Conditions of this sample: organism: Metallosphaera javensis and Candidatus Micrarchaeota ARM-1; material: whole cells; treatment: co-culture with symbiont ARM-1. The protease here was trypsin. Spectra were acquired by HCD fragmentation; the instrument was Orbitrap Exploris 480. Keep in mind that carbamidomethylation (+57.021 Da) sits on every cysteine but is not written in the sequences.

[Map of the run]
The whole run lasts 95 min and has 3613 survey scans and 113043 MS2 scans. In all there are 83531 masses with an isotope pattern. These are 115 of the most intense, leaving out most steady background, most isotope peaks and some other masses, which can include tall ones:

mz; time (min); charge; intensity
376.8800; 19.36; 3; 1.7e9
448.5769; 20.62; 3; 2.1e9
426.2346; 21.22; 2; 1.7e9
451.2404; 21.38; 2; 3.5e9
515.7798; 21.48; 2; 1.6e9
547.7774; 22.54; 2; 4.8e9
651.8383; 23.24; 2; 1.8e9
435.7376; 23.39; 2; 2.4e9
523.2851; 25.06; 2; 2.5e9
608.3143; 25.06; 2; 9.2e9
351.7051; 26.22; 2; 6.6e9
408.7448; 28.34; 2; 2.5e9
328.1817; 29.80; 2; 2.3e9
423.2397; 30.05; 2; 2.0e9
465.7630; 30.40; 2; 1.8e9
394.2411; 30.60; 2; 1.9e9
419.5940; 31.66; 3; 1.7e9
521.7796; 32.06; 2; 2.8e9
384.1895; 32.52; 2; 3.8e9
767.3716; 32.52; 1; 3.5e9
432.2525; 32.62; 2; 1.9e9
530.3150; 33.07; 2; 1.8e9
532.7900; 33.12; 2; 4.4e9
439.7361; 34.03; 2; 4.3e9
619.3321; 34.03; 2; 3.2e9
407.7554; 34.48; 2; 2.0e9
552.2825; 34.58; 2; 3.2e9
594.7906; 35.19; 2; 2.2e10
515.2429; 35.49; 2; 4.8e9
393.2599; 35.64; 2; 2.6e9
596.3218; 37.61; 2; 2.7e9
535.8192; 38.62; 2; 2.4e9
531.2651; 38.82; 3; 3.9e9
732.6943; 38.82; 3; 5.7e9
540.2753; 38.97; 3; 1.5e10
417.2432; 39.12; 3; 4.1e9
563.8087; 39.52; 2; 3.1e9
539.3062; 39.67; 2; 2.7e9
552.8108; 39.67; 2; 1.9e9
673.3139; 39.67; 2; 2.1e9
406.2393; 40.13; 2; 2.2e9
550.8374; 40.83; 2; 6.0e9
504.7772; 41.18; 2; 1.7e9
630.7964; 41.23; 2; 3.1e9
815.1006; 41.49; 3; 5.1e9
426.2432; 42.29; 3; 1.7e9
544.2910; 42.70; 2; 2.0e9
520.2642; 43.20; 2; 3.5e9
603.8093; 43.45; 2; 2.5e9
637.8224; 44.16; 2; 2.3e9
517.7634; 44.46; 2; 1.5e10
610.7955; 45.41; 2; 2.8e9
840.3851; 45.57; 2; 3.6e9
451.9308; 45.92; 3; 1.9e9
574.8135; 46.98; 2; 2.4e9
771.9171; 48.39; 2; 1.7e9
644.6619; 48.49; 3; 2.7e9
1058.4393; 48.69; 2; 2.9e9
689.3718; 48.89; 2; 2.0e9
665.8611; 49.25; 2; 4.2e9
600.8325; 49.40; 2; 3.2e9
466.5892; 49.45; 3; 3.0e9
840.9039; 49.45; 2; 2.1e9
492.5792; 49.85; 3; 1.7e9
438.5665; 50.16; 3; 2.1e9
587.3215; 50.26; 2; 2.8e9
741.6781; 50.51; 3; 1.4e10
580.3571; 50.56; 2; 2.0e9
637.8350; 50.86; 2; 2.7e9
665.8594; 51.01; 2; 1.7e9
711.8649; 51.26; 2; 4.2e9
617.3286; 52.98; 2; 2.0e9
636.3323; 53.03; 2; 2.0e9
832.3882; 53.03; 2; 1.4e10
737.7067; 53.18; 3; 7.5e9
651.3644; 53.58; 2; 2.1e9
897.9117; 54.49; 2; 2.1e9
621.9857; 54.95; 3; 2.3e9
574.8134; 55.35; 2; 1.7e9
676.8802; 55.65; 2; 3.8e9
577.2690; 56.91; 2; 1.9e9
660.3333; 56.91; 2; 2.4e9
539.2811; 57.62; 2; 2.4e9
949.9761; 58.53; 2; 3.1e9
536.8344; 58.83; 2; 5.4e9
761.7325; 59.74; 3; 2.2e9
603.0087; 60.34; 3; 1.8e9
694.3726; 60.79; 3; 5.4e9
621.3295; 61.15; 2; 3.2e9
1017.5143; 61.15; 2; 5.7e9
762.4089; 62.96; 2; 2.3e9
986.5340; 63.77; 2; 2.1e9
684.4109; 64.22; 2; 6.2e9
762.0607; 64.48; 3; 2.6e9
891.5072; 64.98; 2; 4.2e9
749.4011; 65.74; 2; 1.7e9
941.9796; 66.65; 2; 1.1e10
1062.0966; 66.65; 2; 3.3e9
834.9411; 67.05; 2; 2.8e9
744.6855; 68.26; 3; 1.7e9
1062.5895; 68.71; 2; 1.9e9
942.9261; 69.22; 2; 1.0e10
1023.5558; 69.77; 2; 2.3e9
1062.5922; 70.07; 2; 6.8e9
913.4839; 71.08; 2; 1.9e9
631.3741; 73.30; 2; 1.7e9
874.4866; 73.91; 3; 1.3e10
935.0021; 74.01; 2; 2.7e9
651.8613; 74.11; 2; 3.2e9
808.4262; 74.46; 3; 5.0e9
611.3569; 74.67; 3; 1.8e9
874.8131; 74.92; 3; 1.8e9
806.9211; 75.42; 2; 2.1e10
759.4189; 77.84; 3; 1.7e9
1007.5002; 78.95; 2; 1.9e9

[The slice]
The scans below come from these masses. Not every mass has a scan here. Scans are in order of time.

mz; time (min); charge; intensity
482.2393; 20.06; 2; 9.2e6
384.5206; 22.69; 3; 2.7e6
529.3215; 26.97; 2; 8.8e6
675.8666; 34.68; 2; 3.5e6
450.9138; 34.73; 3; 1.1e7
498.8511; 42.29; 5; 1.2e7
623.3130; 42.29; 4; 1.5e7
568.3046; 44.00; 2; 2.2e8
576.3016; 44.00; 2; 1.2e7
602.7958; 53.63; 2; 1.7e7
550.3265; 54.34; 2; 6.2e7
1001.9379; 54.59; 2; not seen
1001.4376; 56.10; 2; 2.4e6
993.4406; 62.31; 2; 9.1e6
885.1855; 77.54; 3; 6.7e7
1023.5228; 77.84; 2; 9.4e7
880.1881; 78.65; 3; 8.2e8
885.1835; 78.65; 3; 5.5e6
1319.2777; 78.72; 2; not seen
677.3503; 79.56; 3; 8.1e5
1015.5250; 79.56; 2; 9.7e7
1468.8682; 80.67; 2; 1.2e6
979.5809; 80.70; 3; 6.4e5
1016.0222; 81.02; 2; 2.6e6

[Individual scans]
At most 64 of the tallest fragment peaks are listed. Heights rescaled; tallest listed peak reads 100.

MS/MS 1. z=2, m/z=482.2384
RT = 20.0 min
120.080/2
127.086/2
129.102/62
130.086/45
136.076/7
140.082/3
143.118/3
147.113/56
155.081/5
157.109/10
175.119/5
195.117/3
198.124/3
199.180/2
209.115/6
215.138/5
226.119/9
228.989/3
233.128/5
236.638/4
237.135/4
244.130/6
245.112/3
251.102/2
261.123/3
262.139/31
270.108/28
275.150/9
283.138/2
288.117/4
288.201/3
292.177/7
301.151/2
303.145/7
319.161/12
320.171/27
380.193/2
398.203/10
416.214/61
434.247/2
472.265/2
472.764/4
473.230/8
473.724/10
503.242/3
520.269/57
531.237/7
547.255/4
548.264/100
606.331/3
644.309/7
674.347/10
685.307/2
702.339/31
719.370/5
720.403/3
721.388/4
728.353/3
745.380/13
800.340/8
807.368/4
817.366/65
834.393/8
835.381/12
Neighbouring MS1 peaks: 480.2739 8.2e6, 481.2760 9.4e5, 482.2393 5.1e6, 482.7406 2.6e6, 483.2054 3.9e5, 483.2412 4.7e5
Leading candidate: RYPMPGDK
Assignment confidence: 99%
Assignments:
- b4, 548.26
- b7, 817.37
- y1-H2O, 129.10
- y4, 416.21
- a4, 520.27
- y1, 147.11
- y1-NH3, 130.09
- b6, 702.34
- y2, 262.14
- internal PGD, 270.11
- b2, 320.17
- y3, 319.16
- a6, 674.35
- y4-H2O, 398.20
- precursor-NH3^2+, 473.72
- b7-NH3, 800.34
- precursor-H2O^2+, 473.23
- y6, 644.31
- b2-NH3, 303.15
- b4-NH3, 531.24
- immonium Y, 136.08
- a2, 292.18
- y2-H2O, 244.13
- internal YP-CO, 233.13
- internal PG, 155.08
- y5, 547.26
- y7, 807.37
- internal YP, 261.12
- y2-NH3, 245.11
- b6-NH3, 685.31
- internal PG-CO, 127.09
- y3-H2O, 301.15

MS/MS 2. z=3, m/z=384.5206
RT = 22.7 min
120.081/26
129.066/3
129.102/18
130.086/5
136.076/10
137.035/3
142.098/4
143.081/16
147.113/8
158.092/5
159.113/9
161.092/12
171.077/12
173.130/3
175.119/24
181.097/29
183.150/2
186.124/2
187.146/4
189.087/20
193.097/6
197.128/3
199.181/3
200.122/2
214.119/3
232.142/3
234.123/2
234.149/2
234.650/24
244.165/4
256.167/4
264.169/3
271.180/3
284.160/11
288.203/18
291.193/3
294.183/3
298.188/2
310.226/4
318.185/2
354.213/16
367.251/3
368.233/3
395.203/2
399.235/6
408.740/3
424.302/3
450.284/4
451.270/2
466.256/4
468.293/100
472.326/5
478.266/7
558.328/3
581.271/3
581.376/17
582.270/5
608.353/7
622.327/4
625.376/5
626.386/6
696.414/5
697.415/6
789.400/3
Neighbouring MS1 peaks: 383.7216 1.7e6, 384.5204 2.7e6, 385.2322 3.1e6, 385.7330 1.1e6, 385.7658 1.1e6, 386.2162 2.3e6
Leading candidate: TNFSSHPSFK
Assignment confidence: 90%
Assignments:
- immonium F, 120.08
- y1-H2O, 129.10
- y1, 147.11
- y4, 478.27
- y1-NH3, 130.09
- y7, 789.40
- y2, 294.18
- y7^2+, 395.20

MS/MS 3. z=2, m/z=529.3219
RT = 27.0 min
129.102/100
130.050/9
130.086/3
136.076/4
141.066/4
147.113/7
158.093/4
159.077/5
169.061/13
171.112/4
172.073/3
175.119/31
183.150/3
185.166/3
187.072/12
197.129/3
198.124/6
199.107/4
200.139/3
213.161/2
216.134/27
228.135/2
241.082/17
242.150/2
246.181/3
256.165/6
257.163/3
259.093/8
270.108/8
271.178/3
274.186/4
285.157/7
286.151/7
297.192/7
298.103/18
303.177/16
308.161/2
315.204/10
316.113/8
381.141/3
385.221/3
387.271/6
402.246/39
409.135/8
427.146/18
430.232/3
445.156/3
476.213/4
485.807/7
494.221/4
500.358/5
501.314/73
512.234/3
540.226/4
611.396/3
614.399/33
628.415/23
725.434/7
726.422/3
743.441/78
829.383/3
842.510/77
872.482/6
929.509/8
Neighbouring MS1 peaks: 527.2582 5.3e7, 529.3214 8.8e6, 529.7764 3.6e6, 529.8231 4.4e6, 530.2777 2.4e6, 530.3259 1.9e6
Leading candidate: SKVDQIVIR
Assignment confidence: 99%
Assignments:
- y6, 743.44
- y7, 842.51
- y1, 175.12
- b2, 216.13
- y5, 628.42
- b3, 315.20
- y8^2+, 485.81
- y6-H2O, 725.43
- b3-H2O, 297.19
- y3, 387.27
- b2-H2O, 198.12
- y4, 500.36
- y1-NH3, 158.09
- b2-NH3, 199.11
- b4, 430.23
- y2-NH3, 271.18
- y6-NH3, 726.42
Apparently also in the isolation window: EGEEVIVQR (2+, m/z 529.78): b2 187.07, y2 303.18, b3 316.11, y3 402.25, b4 445.16, y5 614.40, y7 872.48, y8 929.51

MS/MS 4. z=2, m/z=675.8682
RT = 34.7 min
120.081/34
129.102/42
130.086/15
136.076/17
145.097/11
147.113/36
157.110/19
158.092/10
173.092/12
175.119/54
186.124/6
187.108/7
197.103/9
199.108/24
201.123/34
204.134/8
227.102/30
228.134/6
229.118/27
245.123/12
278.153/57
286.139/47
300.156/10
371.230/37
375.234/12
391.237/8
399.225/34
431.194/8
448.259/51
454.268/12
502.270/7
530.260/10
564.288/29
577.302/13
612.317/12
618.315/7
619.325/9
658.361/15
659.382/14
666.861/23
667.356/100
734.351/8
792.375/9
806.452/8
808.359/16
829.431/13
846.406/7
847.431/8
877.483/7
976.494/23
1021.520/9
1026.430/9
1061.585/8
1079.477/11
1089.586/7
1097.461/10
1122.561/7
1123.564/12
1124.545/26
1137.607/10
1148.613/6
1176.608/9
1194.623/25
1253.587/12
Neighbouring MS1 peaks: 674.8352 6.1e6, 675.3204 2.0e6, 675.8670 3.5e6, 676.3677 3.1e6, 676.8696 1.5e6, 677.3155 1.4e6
Leading candidate: RGPYAGAVGFISR
Assignment confidence: 99%
Assignments:
- precursor-NH3^2+, 667.36
- y1, 175.12
- immonium F, 120.08
- y12, 1194.62
- precursor-H2O^2+, 666.86
- b10, 976.49
- y1-H2O, 157.11
- immonium Y, 136.08
- b9, 829.43
- y3, 375.23
- y2-NH3, 245.12
- y1-NH3, 158.09
- y11, 1137.61
- b12, 1176.61
- b2-NH3, 197.10
- y8, 806.45
- a11, 1061.59
- b11, 1089.59
- y9, 877.48
- a12, 1148.61
- internal GAV, 228.13

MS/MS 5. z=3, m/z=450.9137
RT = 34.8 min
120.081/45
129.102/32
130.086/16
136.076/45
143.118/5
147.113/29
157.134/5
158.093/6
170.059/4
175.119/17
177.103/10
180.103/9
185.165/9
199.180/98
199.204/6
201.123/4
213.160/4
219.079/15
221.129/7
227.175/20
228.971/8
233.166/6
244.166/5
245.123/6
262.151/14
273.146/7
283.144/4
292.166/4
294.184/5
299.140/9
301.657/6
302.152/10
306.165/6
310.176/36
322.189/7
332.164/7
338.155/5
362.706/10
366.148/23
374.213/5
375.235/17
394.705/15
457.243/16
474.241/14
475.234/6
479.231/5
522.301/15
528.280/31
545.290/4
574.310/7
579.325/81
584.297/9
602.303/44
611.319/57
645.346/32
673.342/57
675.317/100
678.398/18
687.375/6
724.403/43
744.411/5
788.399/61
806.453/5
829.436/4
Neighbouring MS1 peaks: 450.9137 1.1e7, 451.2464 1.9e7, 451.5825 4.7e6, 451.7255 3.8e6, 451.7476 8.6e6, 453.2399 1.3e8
Same neutral mass as scan 4, at another charge and at about the same time. Recurring here: scan 4's b9, y1, y3 and y8.
Leading candidate: RGPYAGAVGFISR
Assignment confidence: 99%
Assignments:
- y5, 579.33
- b7, 673.34
- immonium F, 120.08
- immonium Y, 136.08
- b6, 602.30
- a7, 645.35
- y6, 678.40
- y3, 375.24
- y1, 175.12
- y4, 522.30
- y2, 262.15
- b4, 474.24
- b6-H2O, 584.30
- a6, 574.31
- b5^2+, 273.15
- y1-NH3, 158.09
- b6^2+, 301.66
- y2-NH3, 245.12
- y8, 806.45
- b9, 829.44
- b5, 545.29

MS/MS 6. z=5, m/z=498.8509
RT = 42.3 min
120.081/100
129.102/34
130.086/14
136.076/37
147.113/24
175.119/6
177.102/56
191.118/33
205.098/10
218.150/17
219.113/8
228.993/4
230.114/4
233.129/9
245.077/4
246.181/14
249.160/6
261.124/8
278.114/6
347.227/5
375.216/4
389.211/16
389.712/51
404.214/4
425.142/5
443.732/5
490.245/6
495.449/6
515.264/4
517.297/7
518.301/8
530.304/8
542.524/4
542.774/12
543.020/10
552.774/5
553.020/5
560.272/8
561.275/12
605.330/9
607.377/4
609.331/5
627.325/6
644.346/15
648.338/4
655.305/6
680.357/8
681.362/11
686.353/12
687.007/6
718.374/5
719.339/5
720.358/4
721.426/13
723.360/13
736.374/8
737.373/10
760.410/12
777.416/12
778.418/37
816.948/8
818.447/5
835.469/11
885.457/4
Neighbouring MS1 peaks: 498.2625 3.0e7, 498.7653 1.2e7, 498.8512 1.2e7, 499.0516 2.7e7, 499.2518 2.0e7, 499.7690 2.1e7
Leading candidate: GFTQDDGHIFLREDQLKDEVK
Assignment confidence: 90%
Assignments:
- immonium F, 120.08
- a2, 177.10
- y1-H2O, 129.10
- y1, 147.11
- y1-NH3, 130.09
- y2, 246.18
- y12^2+, 760.41
- y17^3+, 686.35
- b2, 205.10
- y13^2+, 816.95
- precursor-NH3^5+, 495.45
- y4, 490.25
- internal DDGH, 425.14
- y3, 375.22

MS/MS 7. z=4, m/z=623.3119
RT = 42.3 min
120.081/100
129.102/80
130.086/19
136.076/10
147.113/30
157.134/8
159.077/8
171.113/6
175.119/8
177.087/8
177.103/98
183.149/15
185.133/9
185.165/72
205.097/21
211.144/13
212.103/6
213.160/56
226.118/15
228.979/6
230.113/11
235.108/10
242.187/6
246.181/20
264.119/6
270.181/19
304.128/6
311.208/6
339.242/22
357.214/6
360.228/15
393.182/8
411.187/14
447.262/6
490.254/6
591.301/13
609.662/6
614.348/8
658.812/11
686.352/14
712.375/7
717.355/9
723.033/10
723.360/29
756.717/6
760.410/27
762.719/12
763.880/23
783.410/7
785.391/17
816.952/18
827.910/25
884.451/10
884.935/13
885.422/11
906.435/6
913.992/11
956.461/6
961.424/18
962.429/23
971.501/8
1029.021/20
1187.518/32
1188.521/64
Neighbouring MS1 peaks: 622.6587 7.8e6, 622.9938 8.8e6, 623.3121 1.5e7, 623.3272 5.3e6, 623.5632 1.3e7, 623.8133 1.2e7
The same neutral mass as scan 6, in a different charge state and at about the same time. Recurring here: that scan's b2, y1, y2, y4, y12^2+, y13^2+ and y17^3+.
Leading candidate: GFTQDDGHIFLREDQLKDEVK
Assignment confidence: 90%
Assignments:
- immonium F, 120.08
- a2, 177.10
- y1-H2O, 129.10
- y1, 147.11
- y12^2+, 760.41
- b2, 205.10
- y17^2+, 1029.02
- y2, 246.18
- y1-NH3, 130.09
- y13^2+, 816.95
- y17^3+, 686.35
- y19^3+, 762.72
- y15^2+, 913.99
- y16^2+, 971.50
- y4, 490.25
- y15^3+, 609.66
- y3-H2O, 357.21

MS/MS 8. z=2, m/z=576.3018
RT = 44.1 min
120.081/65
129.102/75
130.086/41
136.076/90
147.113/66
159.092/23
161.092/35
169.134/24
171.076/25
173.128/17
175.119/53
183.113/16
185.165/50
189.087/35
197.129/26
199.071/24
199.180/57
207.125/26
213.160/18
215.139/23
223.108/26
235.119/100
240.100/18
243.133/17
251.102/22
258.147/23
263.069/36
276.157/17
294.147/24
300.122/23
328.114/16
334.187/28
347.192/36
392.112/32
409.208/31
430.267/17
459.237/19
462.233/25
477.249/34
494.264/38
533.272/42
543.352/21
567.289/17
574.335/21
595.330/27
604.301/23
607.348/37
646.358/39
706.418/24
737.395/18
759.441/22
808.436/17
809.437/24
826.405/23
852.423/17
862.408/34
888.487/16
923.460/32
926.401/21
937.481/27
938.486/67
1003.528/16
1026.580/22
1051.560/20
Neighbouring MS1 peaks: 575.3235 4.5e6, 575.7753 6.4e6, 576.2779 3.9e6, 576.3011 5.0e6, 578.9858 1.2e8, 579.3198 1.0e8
Leading candidate: TSEQVLSLM[+15.9949]K
Assignment confidence: 99%
Assignments:
- y1-H2O, 129.10
- y1, 147.11
- y1-NH3, 130.09
- y4, 494.26
- y5, 607.35
- a2, 161.09
- b2, 189.09
- b2-H2O, 171.08
- y6, 706.42
- y2, 294.15
- b3-H2O, 300.12
- y5-CH4SO, 543.35
- y4-CH4SO, 430.27

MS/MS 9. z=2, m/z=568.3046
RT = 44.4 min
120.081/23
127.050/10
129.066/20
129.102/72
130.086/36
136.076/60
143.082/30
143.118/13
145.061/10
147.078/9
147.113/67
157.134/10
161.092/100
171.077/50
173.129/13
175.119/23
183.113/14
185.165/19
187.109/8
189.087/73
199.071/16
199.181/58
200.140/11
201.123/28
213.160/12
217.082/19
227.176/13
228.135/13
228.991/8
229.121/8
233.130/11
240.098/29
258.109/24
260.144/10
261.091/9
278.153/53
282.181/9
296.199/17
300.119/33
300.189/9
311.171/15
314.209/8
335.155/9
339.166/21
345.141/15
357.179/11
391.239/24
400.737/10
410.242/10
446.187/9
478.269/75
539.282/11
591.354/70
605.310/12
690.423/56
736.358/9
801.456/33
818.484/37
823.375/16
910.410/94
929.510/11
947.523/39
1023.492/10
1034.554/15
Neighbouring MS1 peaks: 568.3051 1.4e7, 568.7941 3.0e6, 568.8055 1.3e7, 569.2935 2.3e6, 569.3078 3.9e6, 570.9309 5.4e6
Compared with scan 8, the neutral mass is about 15.99 Da lighter. Recurring here: that scan's b2 and y1. Moved by the same mass: scan 8's y2 to 278.15, y4 to 478.27, y5 to 591.35, y6 to 690.42.
Leading candidate: TSEQVLSLMK
Assignment confidence: 99%
Assignments:
- a2, 161.09
- y4, 478.27
- b2, 189.09
- y1-H2O, 129.10
- y5, 591.35
- y1, 147.11
- y6, 690.42
- y2, 278.15
- b2-H2O, 171.08
- y8, 947.52
- y7, 818.48
- y1-NH3, 130.09
- y7-NH3, 801.46
- b3-H2O, 300.12
- internal EQ-H2O, 240.10
- internal LS, 201.12
- y3, 391.24
- internal EQ, 258.11
- internal EQV-H2O, 339.17
- internal VL-CO, 185.17
- internal SE, 217.08
- internal LSL-H2O, 296.20
- internal SE-H2O, 199.07
- internal SEQ, 345.14
- y9, 1034.55
- internal LS-H2O, 183.11
- internal QV, 228.14
- internal LS-CO, 173.13
- internal VL, 213.16
- internal QV-CO, 200.14
- internal EQV, 357.18
- y8-H2O, 929.51
- y2-H2O, 260.14
- y7-H2O^2+, 400.74
- b4, 446.19
- internal VLS, 300.19
- internal VLS-H2O, 282.18
- internal LSL, 314.21

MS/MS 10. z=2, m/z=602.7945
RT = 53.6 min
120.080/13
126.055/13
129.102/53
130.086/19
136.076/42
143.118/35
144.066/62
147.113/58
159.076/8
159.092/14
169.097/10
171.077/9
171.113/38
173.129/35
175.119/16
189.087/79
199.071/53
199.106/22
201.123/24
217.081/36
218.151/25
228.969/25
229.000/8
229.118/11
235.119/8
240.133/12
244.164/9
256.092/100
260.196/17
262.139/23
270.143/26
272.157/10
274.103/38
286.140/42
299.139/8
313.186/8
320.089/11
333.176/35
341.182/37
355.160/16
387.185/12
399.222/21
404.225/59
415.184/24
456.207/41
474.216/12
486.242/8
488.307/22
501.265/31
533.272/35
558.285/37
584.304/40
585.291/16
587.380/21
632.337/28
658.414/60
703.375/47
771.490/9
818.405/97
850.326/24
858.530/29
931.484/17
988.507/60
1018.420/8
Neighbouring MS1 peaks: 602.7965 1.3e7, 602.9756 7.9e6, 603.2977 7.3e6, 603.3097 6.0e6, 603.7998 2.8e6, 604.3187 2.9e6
Leading candidate: none found

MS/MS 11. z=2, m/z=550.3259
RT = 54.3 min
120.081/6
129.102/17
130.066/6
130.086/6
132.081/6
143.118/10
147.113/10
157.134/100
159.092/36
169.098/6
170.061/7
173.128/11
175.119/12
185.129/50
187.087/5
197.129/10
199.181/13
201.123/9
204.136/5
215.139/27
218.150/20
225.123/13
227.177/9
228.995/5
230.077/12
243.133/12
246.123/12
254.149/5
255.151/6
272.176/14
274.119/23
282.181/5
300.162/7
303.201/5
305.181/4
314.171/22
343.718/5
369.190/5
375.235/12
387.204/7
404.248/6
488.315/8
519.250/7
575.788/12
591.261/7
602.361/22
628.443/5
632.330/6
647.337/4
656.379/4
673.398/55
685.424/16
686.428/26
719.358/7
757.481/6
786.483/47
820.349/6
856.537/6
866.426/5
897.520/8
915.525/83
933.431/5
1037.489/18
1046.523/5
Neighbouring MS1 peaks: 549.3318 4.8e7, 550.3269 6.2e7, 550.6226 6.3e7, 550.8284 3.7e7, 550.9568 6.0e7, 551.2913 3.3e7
Leading candidate: AIELANLSLR
Assignment confidence: 99%
Assignments:
- a2, 157.13
- y8, 915.53
- y6, 673.40
- b2, 185.13
- y7, 786.48
- internal IE-CO, 215.14
- b3, 314.17
- y5, 602.36
- internal IE-H2O, 225.12
- y3, 375.24
- internal IE, 243.13
- y1, 175.12
- internal LS-CO, 173.13
- internal LS, 201.12
- y4, 488.32
- y8-H2O, 897.52

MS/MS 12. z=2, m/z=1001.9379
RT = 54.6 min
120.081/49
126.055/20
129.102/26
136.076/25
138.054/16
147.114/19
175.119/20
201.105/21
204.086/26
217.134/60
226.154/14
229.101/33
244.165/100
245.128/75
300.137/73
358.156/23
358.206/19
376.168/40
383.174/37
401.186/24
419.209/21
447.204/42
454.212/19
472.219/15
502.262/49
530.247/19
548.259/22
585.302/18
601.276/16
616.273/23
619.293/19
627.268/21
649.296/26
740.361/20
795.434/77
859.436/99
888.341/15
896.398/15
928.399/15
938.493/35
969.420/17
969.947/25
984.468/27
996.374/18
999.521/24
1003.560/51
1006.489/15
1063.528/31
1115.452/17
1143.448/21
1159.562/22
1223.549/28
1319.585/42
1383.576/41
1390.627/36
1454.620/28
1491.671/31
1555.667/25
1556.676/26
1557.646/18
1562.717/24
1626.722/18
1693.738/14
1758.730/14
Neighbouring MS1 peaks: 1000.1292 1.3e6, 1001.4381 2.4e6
Leading candidate: FPMATACCGFPLM[+15.9949]GSNPK isolated at M+1
Assignment confidence: 99%
Assignments:
- y2, 244.17
- y8, 859.44
- y8-CH4SO, 795.43
- b2, 245.13
- internal PMA, 300.14
- a2, 217.13
- y5, 502.26
- immonium F, 120.08
- y12-CH4SO, 1319.59
- b4, 447.20
- y12, 1383.58
- b3, 376.17
- y13-CH4SO, 1390.63
- internal PM, 229.10
- y14-CH4SO, 1491.67
- y10, 1063.53
- y13, 1454.62
- y11, 1223.55
- y14 iso1, 1556.68
- y1-H2O, 129.10
- y6, 649.30
- y14, 1555.67
- y10-CH4SO, 999.52
- y15-CH4SO, 1562.72
- internal PMAT, 401.19
- internal PLM[+15.9949]GSN, 616.27
- b3-H2O, 358.16
- b5, 548.26
- y11-CH4SO, 1159.56
- internal PM-CO, 201.11
- b10, 1143.45
- a4, 419.21
- y1, 147.11
- b6, 619.29
- b5-H2O, 530.25
- y3, 358.21
- b14, 1557.65
- y15, 1626.72
- y6-CH4SO, 585.30
- b9, 996.37
- a10, 1115.45
- b6-H2O, 601.28
- y9, 1006.49
- internal PMATA, 472.22
- y2-H2O, 226.15
- b16, 1758.73
- y16-CH4SO, 1693.74

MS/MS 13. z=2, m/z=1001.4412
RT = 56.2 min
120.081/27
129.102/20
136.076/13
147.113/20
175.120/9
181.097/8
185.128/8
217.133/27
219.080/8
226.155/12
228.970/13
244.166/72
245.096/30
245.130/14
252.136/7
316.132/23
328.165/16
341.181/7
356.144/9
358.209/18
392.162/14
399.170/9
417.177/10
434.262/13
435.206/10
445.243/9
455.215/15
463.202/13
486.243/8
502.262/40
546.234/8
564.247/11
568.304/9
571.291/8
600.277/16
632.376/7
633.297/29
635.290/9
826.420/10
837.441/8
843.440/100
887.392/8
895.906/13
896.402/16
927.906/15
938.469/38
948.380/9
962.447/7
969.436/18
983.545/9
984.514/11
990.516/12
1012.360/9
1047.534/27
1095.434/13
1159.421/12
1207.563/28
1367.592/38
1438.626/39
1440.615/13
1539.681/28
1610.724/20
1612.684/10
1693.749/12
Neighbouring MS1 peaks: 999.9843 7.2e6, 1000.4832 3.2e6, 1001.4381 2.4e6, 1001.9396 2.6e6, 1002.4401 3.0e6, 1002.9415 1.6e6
Leading candidate: FPM[+15.9949]ATACCGFPLMGSNPK
Assignment confidence: 99%
Assignments:
- y8, 843.44
- y2, 244.17
- y5, 502.26
- y13, 1438.63
- y12, 1367.59
- internal PM[+15.9949], 245.10
- y6, 633.30
- y14, 1539.68
- y11, 1207.56
- a2, 217.13
- immonium F, 120.08
- y10, 1047.53
- internal PM[+15.9949]A, 316.13
- y1-H2O, 129.10
- y15, 1610.72
- y1, 147.11
- y3, 358.21
- precursor-CH4SO^2+, 969.44
- y17-CH4SO^2+ iso1, 896.40
- internal PLMGSN, 600.28
- b3-CH4SO, 328.17
- y17^2+, 927.91
- b3, 392.16
- b2, 245.13
- y17-CH4SO^2+, 895.91
- b4, 463.20
- b10-CH4SO, 1095.43
- y16-CH4SO, 1693.75
- y2-H2O, 226.16
- b10, 1159.42
- y9, 990.52
- b5, 564.25
- a4, 435.21
- y8-NH3, 826.42
- b6, 635.29
- b9, 1012.36
- y4, 445.24
- internal M[+15.9949]A, 219.08
- internal PLMGS, 486.24
- b5-H2O, 546.23
- b6-CH4SO, 571.29
- y3-NH3, 341.18

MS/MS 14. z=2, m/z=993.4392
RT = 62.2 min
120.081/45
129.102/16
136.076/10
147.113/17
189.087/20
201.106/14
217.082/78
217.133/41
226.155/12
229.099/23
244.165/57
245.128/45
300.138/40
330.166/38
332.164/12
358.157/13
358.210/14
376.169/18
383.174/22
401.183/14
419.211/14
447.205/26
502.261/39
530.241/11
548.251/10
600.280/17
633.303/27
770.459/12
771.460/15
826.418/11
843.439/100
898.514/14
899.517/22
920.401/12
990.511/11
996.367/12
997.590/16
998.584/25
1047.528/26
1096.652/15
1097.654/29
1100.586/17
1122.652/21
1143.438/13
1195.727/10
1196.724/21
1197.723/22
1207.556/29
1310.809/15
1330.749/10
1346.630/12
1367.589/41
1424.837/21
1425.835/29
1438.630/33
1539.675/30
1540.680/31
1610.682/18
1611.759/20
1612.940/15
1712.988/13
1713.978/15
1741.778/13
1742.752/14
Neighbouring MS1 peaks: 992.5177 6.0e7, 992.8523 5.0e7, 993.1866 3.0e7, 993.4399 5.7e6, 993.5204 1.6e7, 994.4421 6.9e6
Against scan 13, the neutral mass is about 16.00 Da lighter. The peaks in common include that scan's y6, y8, y9, y10, y11, y12, y13 and y14. Shifted by that mass: that scan's b4 to 447.21, b5 to 548.25, b9 to 996.37, b10 to 1143.44.
Leading candidate: FPMATACCGFPLMGSNPK
Assignment confidence: 99%
Assignments:
- y8, 843.44
- y2, 244.17
- b2, 245.13
- immonium F, 120.08
- a2, 217.13
- y12, 1367.59
- internal PMA, 300.14
- y5, 502.26
- y13, 1438.63
- y14 iso1, 1540.68
- y14, 1539.68
- y11, 1207.56
- y6, 633.30
- y10, 1047.53
- b4, 447.21
- internal PM, 229.10
- b3, 376.17
- internal PLMGSN, 600.28
- y1, 147.11
- y1-H2O, 129.10
- internal PM-CO, 201.11
- a4, 419.21
- internal PMAT, 401.18
- y3, 358.21
- b3-H2O, 358.16
- b10, 1143.44
- y2-H2O, 226.16
- b9, 996.37
- b5-H2O, 530.24
- y9, 990.51
- y8-NH3, 826.42
- b5, 548.25

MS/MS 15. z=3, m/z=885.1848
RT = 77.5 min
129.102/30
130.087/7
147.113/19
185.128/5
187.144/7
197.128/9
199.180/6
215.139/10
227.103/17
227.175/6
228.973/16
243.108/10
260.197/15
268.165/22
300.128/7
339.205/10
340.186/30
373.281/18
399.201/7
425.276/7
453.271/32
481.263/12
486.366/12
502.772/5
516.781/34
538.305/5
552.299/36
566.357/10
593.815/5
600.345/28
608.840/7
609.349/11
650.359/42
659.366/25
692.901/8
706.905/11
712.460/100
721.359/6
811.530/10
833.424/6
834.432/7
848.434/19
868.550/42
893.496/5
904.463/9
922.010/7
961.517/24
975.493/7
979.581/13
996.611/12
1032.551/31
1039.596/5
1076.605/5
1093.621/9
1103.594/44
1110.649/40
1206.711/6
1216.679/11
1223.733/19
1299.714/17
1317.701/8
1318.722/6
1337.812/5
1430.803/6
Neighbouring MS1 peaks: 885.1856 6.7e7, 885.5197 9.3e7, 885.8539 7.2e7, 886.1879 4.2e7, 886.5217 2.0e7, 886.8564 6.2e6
Leading candidate: KPVM[+15.9949]NYVLAALTLLNQGVPEIIIK
Assignment confidence: 99%
Assignments:
- y6, 712.46
- b10, 1103.59
- b12-H2O^2+, 650.36
- y8, 868.55
- y10, 1110.65
- b10^2+, 552.30
- b9^2+, 516.78
- internal PEII, 453.27
- b9, 1032.55
- y1-H2O, 129.10
- internal PEI, 340.19
- b12^2+, 659.37
- b8, 961.52
- b7, 848.43
- y11, 1223.73
- y1, 147.11
- y3, 373.28
- internal PE, 227.10
- b12-H2O, 1299.71
- y2, 260.20
- y9-NH3, 979.58
- y4, 486.37
- y9, 996.61
- b8^2+, 481.26
- b13-H2O^2+, 706.91
- b11, 1216.68
- internal LT, 215.14
- y7, 811.53
- internal PEIII, 566.36
- internal NQ, 243.11
- internal PV, 197.13
- y10-NH3, 1093.62
- internal NQGV, 399.20
- b11^2+, 608.84
- y1-NH3, 130.09
- internal NQG, 300.13
- b17^2+, 922.01
- y3^2+, 187.14
- b13, 1430.80
- internal LL-CO, 199.18
- internal LL, 227.18
- y11-NH3, 1206.71
- b10-CH4SO, 1039.60
- b16^2+, 893.50
- internal LA, 185.13

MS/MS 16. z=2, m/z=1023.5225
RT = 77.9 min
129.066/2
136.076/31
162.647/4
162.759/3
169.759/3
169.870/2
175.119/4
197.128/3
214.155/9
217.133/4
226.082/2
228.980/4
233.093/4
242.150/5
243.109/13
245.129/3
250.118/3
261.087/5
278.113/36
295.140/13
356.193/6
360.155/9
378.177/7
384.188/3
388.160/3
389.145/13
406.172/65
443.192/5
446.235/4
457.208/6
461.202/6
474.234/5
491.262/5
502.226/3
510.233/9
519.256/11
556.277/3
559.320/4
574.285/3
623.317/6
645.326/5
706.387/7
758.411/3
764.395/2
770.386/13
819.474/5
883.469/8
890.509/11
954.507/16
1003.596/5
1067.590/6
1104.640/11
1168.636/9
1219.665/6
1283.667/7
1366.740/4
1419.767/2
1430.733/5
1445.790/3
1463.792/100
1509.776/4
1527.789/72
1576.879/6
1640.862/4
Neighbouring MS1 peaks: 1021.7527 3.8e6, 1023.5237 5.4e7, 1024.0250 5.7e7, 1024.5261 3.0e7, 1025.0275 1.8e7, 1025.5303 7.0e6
Leading candidate: YNQLPFDTIALFISM[+15.9949]TR
Assignment confidence: 99%
Assignments:
- y13-CH4SO, 1463.79
- y13, 1527.79
- b3, 406.17
- b2, 278.11
- immonium Y, 136.08
- y8, 954.51
- internal NQ, 243.11
- y6, 770.39
- b3-NH3, 389.15
- y8-CH4SO, 890.51
- y10-CH4SO, 1104.64
- b4, 519.26
- internal PFD, 360.16
- internal QL-CO, 214.16
- y4, 510.23
- y10, 1168.64
- y7, 883.47
- y6-CH4SO, 706.39
- y11, 1283.67
- a3, 378.18
- y5, 623.32
- y14-CH4SO, 1576.88
- y9, 1067.59
- internal NQL, 356.19
- internal PFDT, 461.20
- y11-CH4SO, 1219.67
- internal QL, 242.15
- y7-CH4SO, 819.47
- y9-CH4SO, 1003.60
- b2-NH3, 261.09
- internal PFDTIA, 645.33
- a4, 491.26
- y12, 1430.73
- y12-CH4SO, 1366.74
- y1, 175.12
- y14, 1640.86
- internal PF-CO, 217.13
- y4-CH4SO, 446.24
- y5-CH4SO, 559.32
- y13-H2O, 1509.78
- a2, 250.12
- internal PF, 245.13
- b4-NH3, 502.23
- internal PFDTI, 574.29
- b3-H2O, 388.16
- y13^2+, 764.40

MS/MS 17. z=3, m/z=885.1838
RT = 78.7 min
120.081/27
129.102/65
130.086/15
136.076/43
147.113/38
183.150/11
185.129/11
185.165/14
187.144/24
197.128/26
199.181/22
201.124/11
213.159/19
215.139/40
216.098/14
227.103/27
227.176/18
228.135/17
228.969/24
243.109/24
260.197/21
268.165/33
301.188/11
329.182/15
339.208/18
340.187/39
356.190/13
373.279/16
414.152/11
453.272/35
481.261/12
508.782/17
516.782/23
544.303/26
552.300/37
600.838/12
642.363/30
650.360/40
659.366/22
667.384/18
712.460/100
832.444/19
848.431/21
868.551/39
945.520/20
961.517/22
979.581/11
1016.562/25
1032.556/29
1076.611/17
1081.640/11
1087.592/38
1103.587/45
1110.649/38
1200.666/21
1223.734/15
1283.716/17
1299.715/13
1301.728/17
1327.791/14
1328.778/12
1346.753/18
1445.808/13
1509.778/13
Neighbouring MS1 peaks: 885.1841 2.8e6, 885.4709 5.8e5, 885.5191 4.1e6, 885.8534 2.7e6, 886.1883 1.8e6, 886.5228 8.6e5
The same precursor as scan 15. The peaks in common include scan 15's y1, y2, y3, y3^2+, y6, y8, y10 and y11.
Leading candidate: KPVM[+15.9949]NYVLAALTLLNQGVPEIIIK
Assignment confidence: 99%
Assignments:
- y6, 712.46
- y1-H2O, 129.10
- b10, 1103.59
- immonium Y, 136.08
- internal LT, 215.14
- b12-H2O^2+, 650.36
- y8, 868.55
- internal PEI, 340.19
- y1, 147.11
- y10, 1110.65
- b10^2+, 552.30
- internal PEII, 453.27
- b9, 1032.56
- internal PE, 227.10
- internal PV, 197.13
- y3^2+, 187.14
- internal NQ, 243.11
- b9^2+, 516.78
- b8, 961.52
- b12^2+, 659.37
- internal LL-CO, 199.18
- y2, 260.20
- b7, 848.43
- internal VL, 213.16
- internal LL, 227.18
- internal LN, 228.14
- y3, 373.28
- y11, 1223.73
- y1-NH3, 130.09
- internal VL-CO, 185.17
- b12-H2O, 1299.72
- b8^2+, 481.26
- y9-NH3, 979.58
- internal LA, 185.13

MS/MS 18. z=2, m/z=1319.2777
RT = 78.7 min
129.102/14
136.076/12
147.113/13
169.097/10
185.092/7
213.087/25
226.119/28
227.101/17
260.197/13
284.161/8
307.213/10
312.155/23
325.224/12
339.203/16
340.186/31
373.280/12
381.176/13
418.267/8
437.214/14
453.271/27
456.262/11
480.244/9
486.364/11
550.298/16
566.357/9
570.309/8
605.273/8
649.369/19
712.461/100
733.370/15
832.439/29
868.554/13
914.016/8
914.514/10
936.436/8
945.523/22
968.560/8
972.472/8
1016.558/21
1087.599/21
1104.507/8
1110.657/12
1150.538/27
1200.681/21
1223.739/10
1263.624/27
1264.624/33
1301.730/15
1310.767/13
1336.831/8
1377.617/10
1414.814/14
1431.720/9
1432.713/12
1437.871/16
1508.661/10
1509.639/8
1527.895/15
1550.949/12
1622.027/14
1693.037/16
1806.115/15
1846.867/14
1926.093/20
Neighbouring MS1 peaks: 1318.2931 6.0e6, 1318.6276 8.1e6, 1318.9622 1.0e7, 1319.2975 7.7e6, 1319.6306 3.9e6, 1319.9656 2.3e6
Relative to scan 17, this peptide measures about 15.99 Da lighter. Shared peaks include scan 17's y1, y2, y3, y6, y8, y10 and y11. Moved by the same mass: that scan's b7 to 832.44, b8 to 945.52, b9 to 1016.56, b10 to 1087.60.
Leading candidate: KPVMNYVLAALTLLNQGVPEIIIK
Assignment confidence: 99%
Assignments:
- y6, 712.46
- internal PEI, 340.19
- b7, 832.44
- internal PEII, 453.27
- b8, 945.52
- b11, 1200.68
- b10, 1087.60
- b9, 1016.56
- b18, 1926.09
- internal PE, 227.10
- y13, 1437.87
- y16, 1693.04
- b6, 733.37
- b14, 1527.90
- b12, 1301.73
- y17, 1806.12
- y1-H2O, 129.10
- b13, 1414.81
- precursor-NH3^2+, 1310.77
- y1, 147.11
- y8, 868.55
- y2, 260.20
- y10, 1110.66
- y14, 1550.95
- y3, 373.28
- b3, 325.22
- immonium Y, 136.08
- b4, 456.26
- y4, 486.36
- y11, 1223.74
- b17^2+ iso1, 914.51
- b3-H2O, 307.21
- internal PEIII, 566.36
- b5, 570.31
- y12, 1336.83
- internal PVMNY, 605.27
- b17^2+, 914.02

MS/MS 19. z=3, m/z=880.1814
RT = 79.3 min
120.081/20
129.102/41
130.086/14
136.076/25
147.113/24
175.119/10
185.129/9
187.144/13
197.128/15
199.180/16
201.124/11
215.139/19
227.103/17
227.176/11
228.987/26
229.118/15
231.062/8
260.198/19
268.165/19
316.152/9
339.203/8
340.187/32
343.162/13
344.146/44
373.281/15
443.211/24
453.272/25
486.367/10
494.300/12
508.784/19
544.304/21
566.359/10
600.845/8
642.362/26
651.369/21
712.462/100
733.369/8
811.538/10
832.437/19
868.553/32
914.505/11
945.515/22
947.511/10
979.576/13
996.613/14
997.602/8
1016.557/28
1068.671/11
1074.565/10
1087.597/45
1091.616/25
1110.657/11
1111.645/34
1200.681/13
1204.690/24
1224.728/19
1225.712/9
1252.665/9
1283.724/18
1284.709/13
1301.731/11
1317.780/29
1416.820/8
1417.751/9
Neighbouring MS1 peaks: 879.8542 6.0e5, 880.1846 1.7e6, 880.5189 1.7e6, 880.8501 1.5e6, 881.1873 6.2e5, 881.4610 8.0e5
Relative to scan 18, this peptide measures about 0.98 Da heavier. Shared peaks include scan 18's b11, b12, y1, y2, y3, y4, y6 and y8. Shifted by that mass, divided by the ion's charge: scan 18's b17^2+ to 914.51, y10 to 1111.65, y11 to 1224.73.
Leading candidate: KPVMNYVLAALTLLN[+0.9840]QGVPEIIIK
Assignment confidence: 90%
Not ruled out: KPVMNYVLAALTLLNQ[+0.9840]GVPEIIIK (confidence 5%)
Assignments (first sequence):
- y6, 712.46
- b10, 1087.60
- y1-H2O, 129.10
- y10, 1111.65
- internal PEI, 340.19
- y8, 868.55
- b9, 1016.56
- b12-H2O^2+, 642.36
- immonium Y, 136.08
- internal PEII, 453.27
- y1, 147.11
- b8, 945.52
- b10^2+, 544.30
- b12^2+, 651.37
- b9^2+, 508.78
- y2, 260.20
- y11, 1224.73
- internal LT, 215.14
- b7, 832.44
- b12-H2O, 1283.72
- internal PE, 227.10
- internal LL-CO, 199.18
- y3, 373.28
- internal LN[+0.9840], 229.12
- internal PV, 197.13
- y9, 996.61
- y1-NH3, 130.09
- y3^2+, 187.14
- b12-NH3, 1284.71
- b11, 1200.68
- y9-NH3, 979.58
- internal LN[+0.9840]-CO, 201.12
- b12, 1301.73
- b17^2+, 914.51
- internal LL, 227.18
- y7, 811.54
- y4, 486.37
- internal PEIII, 566.36
- internal LA, 185.13
- b6, 733.37
- b11^2+, 600.85

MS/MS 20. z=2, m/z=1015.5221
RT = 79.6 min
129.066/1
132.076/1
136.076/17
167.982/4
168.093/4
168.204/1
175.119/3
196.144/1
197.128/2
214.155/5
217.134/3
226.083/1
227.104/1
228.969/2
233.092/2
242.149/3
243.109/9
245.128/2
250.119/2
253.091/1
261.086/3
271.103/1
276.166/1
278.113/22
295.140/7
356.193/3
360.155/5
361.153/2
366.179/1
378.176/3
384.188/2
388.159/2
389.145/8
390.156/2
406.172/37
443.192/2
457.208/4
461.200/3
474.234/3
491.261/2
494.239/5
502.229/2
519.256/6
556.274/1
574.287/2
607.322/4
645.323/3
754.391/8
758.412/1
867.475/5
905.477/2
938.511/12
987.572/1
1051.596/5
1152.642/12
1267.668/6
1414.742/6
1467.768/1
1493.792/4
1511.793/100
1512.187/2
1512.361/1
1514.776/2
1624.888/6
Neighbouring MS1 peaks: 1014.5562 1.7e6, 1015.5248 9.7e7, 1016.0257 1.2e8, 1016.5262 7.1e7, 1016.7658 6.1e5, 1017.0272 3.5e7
Relative to scan 16, the neutral mass is about 16.00 Da lighter. The peaks in common include scan 16's b2, b3, b4 and y1. Shifted by that mass: scan 16's y4 to 494.24, y5 to 607.32, y6 to 754.39, y7 to 867.48, y8 to 938.51.
Leading candidate: YNQLPFDTIALFISMTR
Assignment confidence: 99%
Assignments:
- y13, 1511.79
- b3, 406.17
- b2, 278.11
- immonium Y, 136.08
- y8, 938.51
- y10, 1152.64
- internal NQ, 243.11
- y6, 754.39
- b3-NH3, 389.15
- y11, 1267.67
- y14, 1624.89
- b4, 519.26
- y12, 1414.74
- internal QL-CO, 214.16
- y7, 867.48
- y4, 494.24
- internal PFD, 360.16
- y9, 1051.60
- y5, 607.32
- y13-H2O, 1493.79
- internal NQL, 356.19
- a3, 378.18
- b2-NH3, 261.09
- internal QL, 242.15
- internal PFDTIA, 645.32
- internal PF-CO, 217.13
- internal PFDT, 461.20
- y1, 175.12
- a4, 491.26
- b4-NH3, 502.23
- b3-H2O, 388.16
- a2, 250.12
- internal PF, 245.13
- internal PFDTI, 574.29
- y2, 276.17

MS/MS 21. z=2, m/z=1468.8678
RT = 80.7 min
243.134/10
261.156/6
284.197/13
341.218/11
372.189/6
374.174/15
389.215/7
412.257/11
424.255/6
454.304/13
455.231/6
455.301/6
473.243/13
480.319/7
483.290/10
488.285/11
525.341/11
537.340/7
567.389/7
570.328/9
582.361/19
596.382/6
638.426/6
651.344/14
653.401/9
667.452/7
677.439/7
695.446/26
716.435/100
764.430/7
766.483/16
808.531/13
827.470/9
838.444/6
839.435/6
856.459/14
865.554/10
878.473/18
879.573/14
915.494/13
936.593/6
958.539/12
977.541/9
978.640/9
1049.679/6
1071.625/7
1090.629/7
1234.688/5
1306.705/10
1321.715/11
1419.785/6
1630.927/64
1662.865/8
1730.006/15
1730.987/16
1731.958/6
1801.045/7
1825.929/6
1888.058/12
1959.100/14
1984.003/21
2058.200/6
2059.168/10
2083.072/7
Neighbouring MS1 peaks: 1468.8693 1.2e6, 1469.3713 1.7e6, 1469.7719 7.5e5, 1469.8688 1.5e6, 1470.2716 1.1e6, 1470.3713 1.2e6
Leading candidate: GILIGIGALAVASAVPVISYLNQPPVYIK
Assignment confidence: 99%
Assignments:
- y6, 716.44
- y14, 1630.93
- b8, 695.45
- y15, 1730.01
- b10, 879.57
- y18, 1959.10
- b9, 808.53
- b3, 284.20
- b5, 454.30
- y17, 1888.06
- y8, 958.54
- y11, 1321.72
- internal IGIG, 341.22
- y7-NH3, 827.47
- internal PPVYI, 570.33
- b11, 978.64
- y16, 1801.05
- y9, 1071.63
- a8, 667.45
- b8-H2O, 677.44
- b6, 567.39
- y19, 2058.20
- b12, 1049.68
- y10, 1234.69

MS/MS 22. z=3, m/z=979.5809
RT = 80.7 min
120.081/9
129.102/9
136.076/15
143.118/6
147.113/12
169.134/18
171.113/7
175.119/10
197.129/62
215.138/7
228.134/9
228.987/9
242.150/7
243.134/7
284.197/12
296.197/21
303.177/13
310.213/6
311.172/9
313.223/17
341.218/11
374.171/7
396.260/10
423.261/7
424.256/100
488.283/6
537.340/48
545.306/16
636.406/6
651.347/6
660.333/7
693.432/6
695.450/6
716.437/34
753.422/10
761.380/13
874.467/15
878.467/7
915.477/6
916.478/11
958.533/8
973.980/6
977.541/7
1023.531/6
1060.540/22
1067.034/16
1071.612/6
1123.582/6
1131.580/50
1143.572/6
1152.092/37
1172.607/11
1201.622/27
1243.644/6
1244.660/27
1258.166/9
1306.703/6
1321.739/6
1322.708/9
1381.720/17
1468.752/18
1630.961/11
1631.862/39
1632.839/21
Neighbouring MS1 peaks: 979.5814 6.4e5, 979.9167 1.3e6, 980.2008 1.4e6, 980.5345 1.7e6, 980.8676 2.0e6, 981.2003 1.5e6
The same neutral mass as scan 21, at another charge and at about the same time. Recurring here: scan 21's b3, b8, y6, y8 and y9.
Leading candidate: GILIGIGALAVASAVPVISYLNQPPVYIK
Assignment confidence: 90%
Assignments:
- y6, 716.44
- immonium Y, 136.08
- y1, 147.11
- b3, 284.20
- y1-H2O, 129.10
- y8, 958.53
- b2, 171.11
- y3, 423.26
- b8, 695.45
- y9, 1071.61
- a2, 143.12

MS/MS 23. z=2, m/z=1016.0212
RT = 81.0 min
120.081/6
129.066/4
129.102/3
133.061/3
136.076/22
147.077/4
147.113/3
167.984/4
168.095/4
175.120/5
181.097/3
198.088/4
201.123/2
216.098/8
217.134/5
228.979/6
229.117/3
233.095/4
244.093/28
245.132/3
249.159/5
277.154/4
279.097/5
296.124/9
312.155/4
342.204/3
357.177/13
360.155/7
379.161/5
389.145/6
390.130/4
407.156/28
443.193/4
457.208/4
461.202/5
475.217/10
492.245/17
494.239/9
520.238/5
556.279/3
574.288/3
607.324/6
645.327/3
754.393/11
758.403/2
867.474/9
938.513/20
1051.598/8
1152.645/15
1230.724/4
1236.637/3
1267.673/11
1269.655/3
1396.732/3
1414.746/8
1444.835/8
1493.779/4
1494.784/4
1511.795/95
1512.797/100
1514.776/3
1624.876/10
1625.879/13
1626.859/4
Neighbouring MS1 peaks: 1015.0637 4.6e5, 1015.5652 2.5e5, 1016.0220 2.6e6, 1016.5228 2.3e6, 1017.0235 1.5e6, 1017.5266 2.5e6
Compared with scan 20, this peptide measures about 1.00 Da heavier. The peaks in common include that scan's y7, y8, y9, y10, y11, y12, y13 and y14.
Leading candidate: YN[+0.9840]QLPFDTIALFISMTR
Assignment confidence: 95%
Assignments:
- y13 iso1, 1512.80
- y13, 1511.80
- internal N[+0.9840]Q, 244.09
- b3, 407.16
- immonium Y, 136.08
- y8, 938.51
- a4, 492.25
- y10, 1152.65
- y14 iso1, 1625.88
- internal N[+0.9840]QL, 357.18
- y11, 1267.67
- y6, 754.39
- y14, 1624.88
- y7, 867.47
- y4, 494.24
- y12, 1414.75
- y9, 1051.60
- internal N[+0.9840]Q-CO, 216.10
- internal PFD, 360.16
- b3-H2O, 389.15
- y5, 607.32
- immonium F, 120.08
- b4, 520.24
- y1, 175.12
- b2, 279.10
- internal PFDT, 461.20
- a3, 379.16
- y13-H2O iso1, 1494.78
- internal MT, 233.10
- b3-NH3, 390.13
- y13-H2O, 1493.78
- internal PFDTIA, 645.33
- y12-H2O, 1396.73
- internal PFDTI, 574.29
- internal IS, 201.12

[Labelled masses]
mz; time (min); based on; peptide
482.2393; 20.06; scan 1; RYPMPGDK
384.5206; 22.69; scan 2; TNFSSHPSFK
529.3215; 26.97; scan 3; SKVDQIVIR
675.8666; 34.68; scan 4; RGPYAGAVGFISR
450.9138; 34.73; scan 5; RGPYAGAVGFISR
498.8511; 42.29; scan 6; GFTQDDGHIFLREDQLKDEVK
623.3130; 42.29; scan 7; GFTQDDGHIFLREDQLKDEVK
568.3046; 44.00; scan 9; TSEQVLSLMK
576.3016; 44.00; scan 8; TSEQVLSLM[+15.9949]K
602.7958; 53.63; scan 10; unlabelled
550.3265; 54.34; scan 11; AIELANLSLR
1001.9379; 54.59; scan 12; FPMATACCGFPLM[+15.9949]GSNPK isolated at M+1
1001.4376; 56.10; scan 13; FPM[+15.9949]ATACCGFPLMGSNPK
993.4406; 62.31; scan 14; FPMATACCGFPLMGSNPK
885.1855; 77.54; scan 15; KPVM[+15.9949]NYVLAALTLLNQGVPEIIIK
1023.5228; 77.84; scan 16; YNQLPFDTIALFISM[+15.9949]TR
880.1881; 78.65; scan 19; KPVMNYVLAALTLLN[+0.9840]QGVPEIIIK (site uncertain)
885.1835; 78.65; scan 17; KPVM[+15.9949]NYVLAALTLLNQGVPEIIIK
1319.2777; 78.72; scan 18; KPVMNYVLAALTLLNQGVPEIIIK
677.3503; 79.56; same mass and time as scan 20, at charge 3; YNQLPFDTIALFISMTR
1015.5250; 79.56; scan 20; YNQLPFDTIALFISMTR
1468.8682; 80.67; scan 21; GILIGIGALAVASAVPVISYLNQPPVYIK
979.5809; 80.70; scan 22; GILIGIGALAVASAVPVISYLNQPPVYIK
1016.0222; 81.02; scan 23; YN[+0.9840]QLPFDTIALFISMTR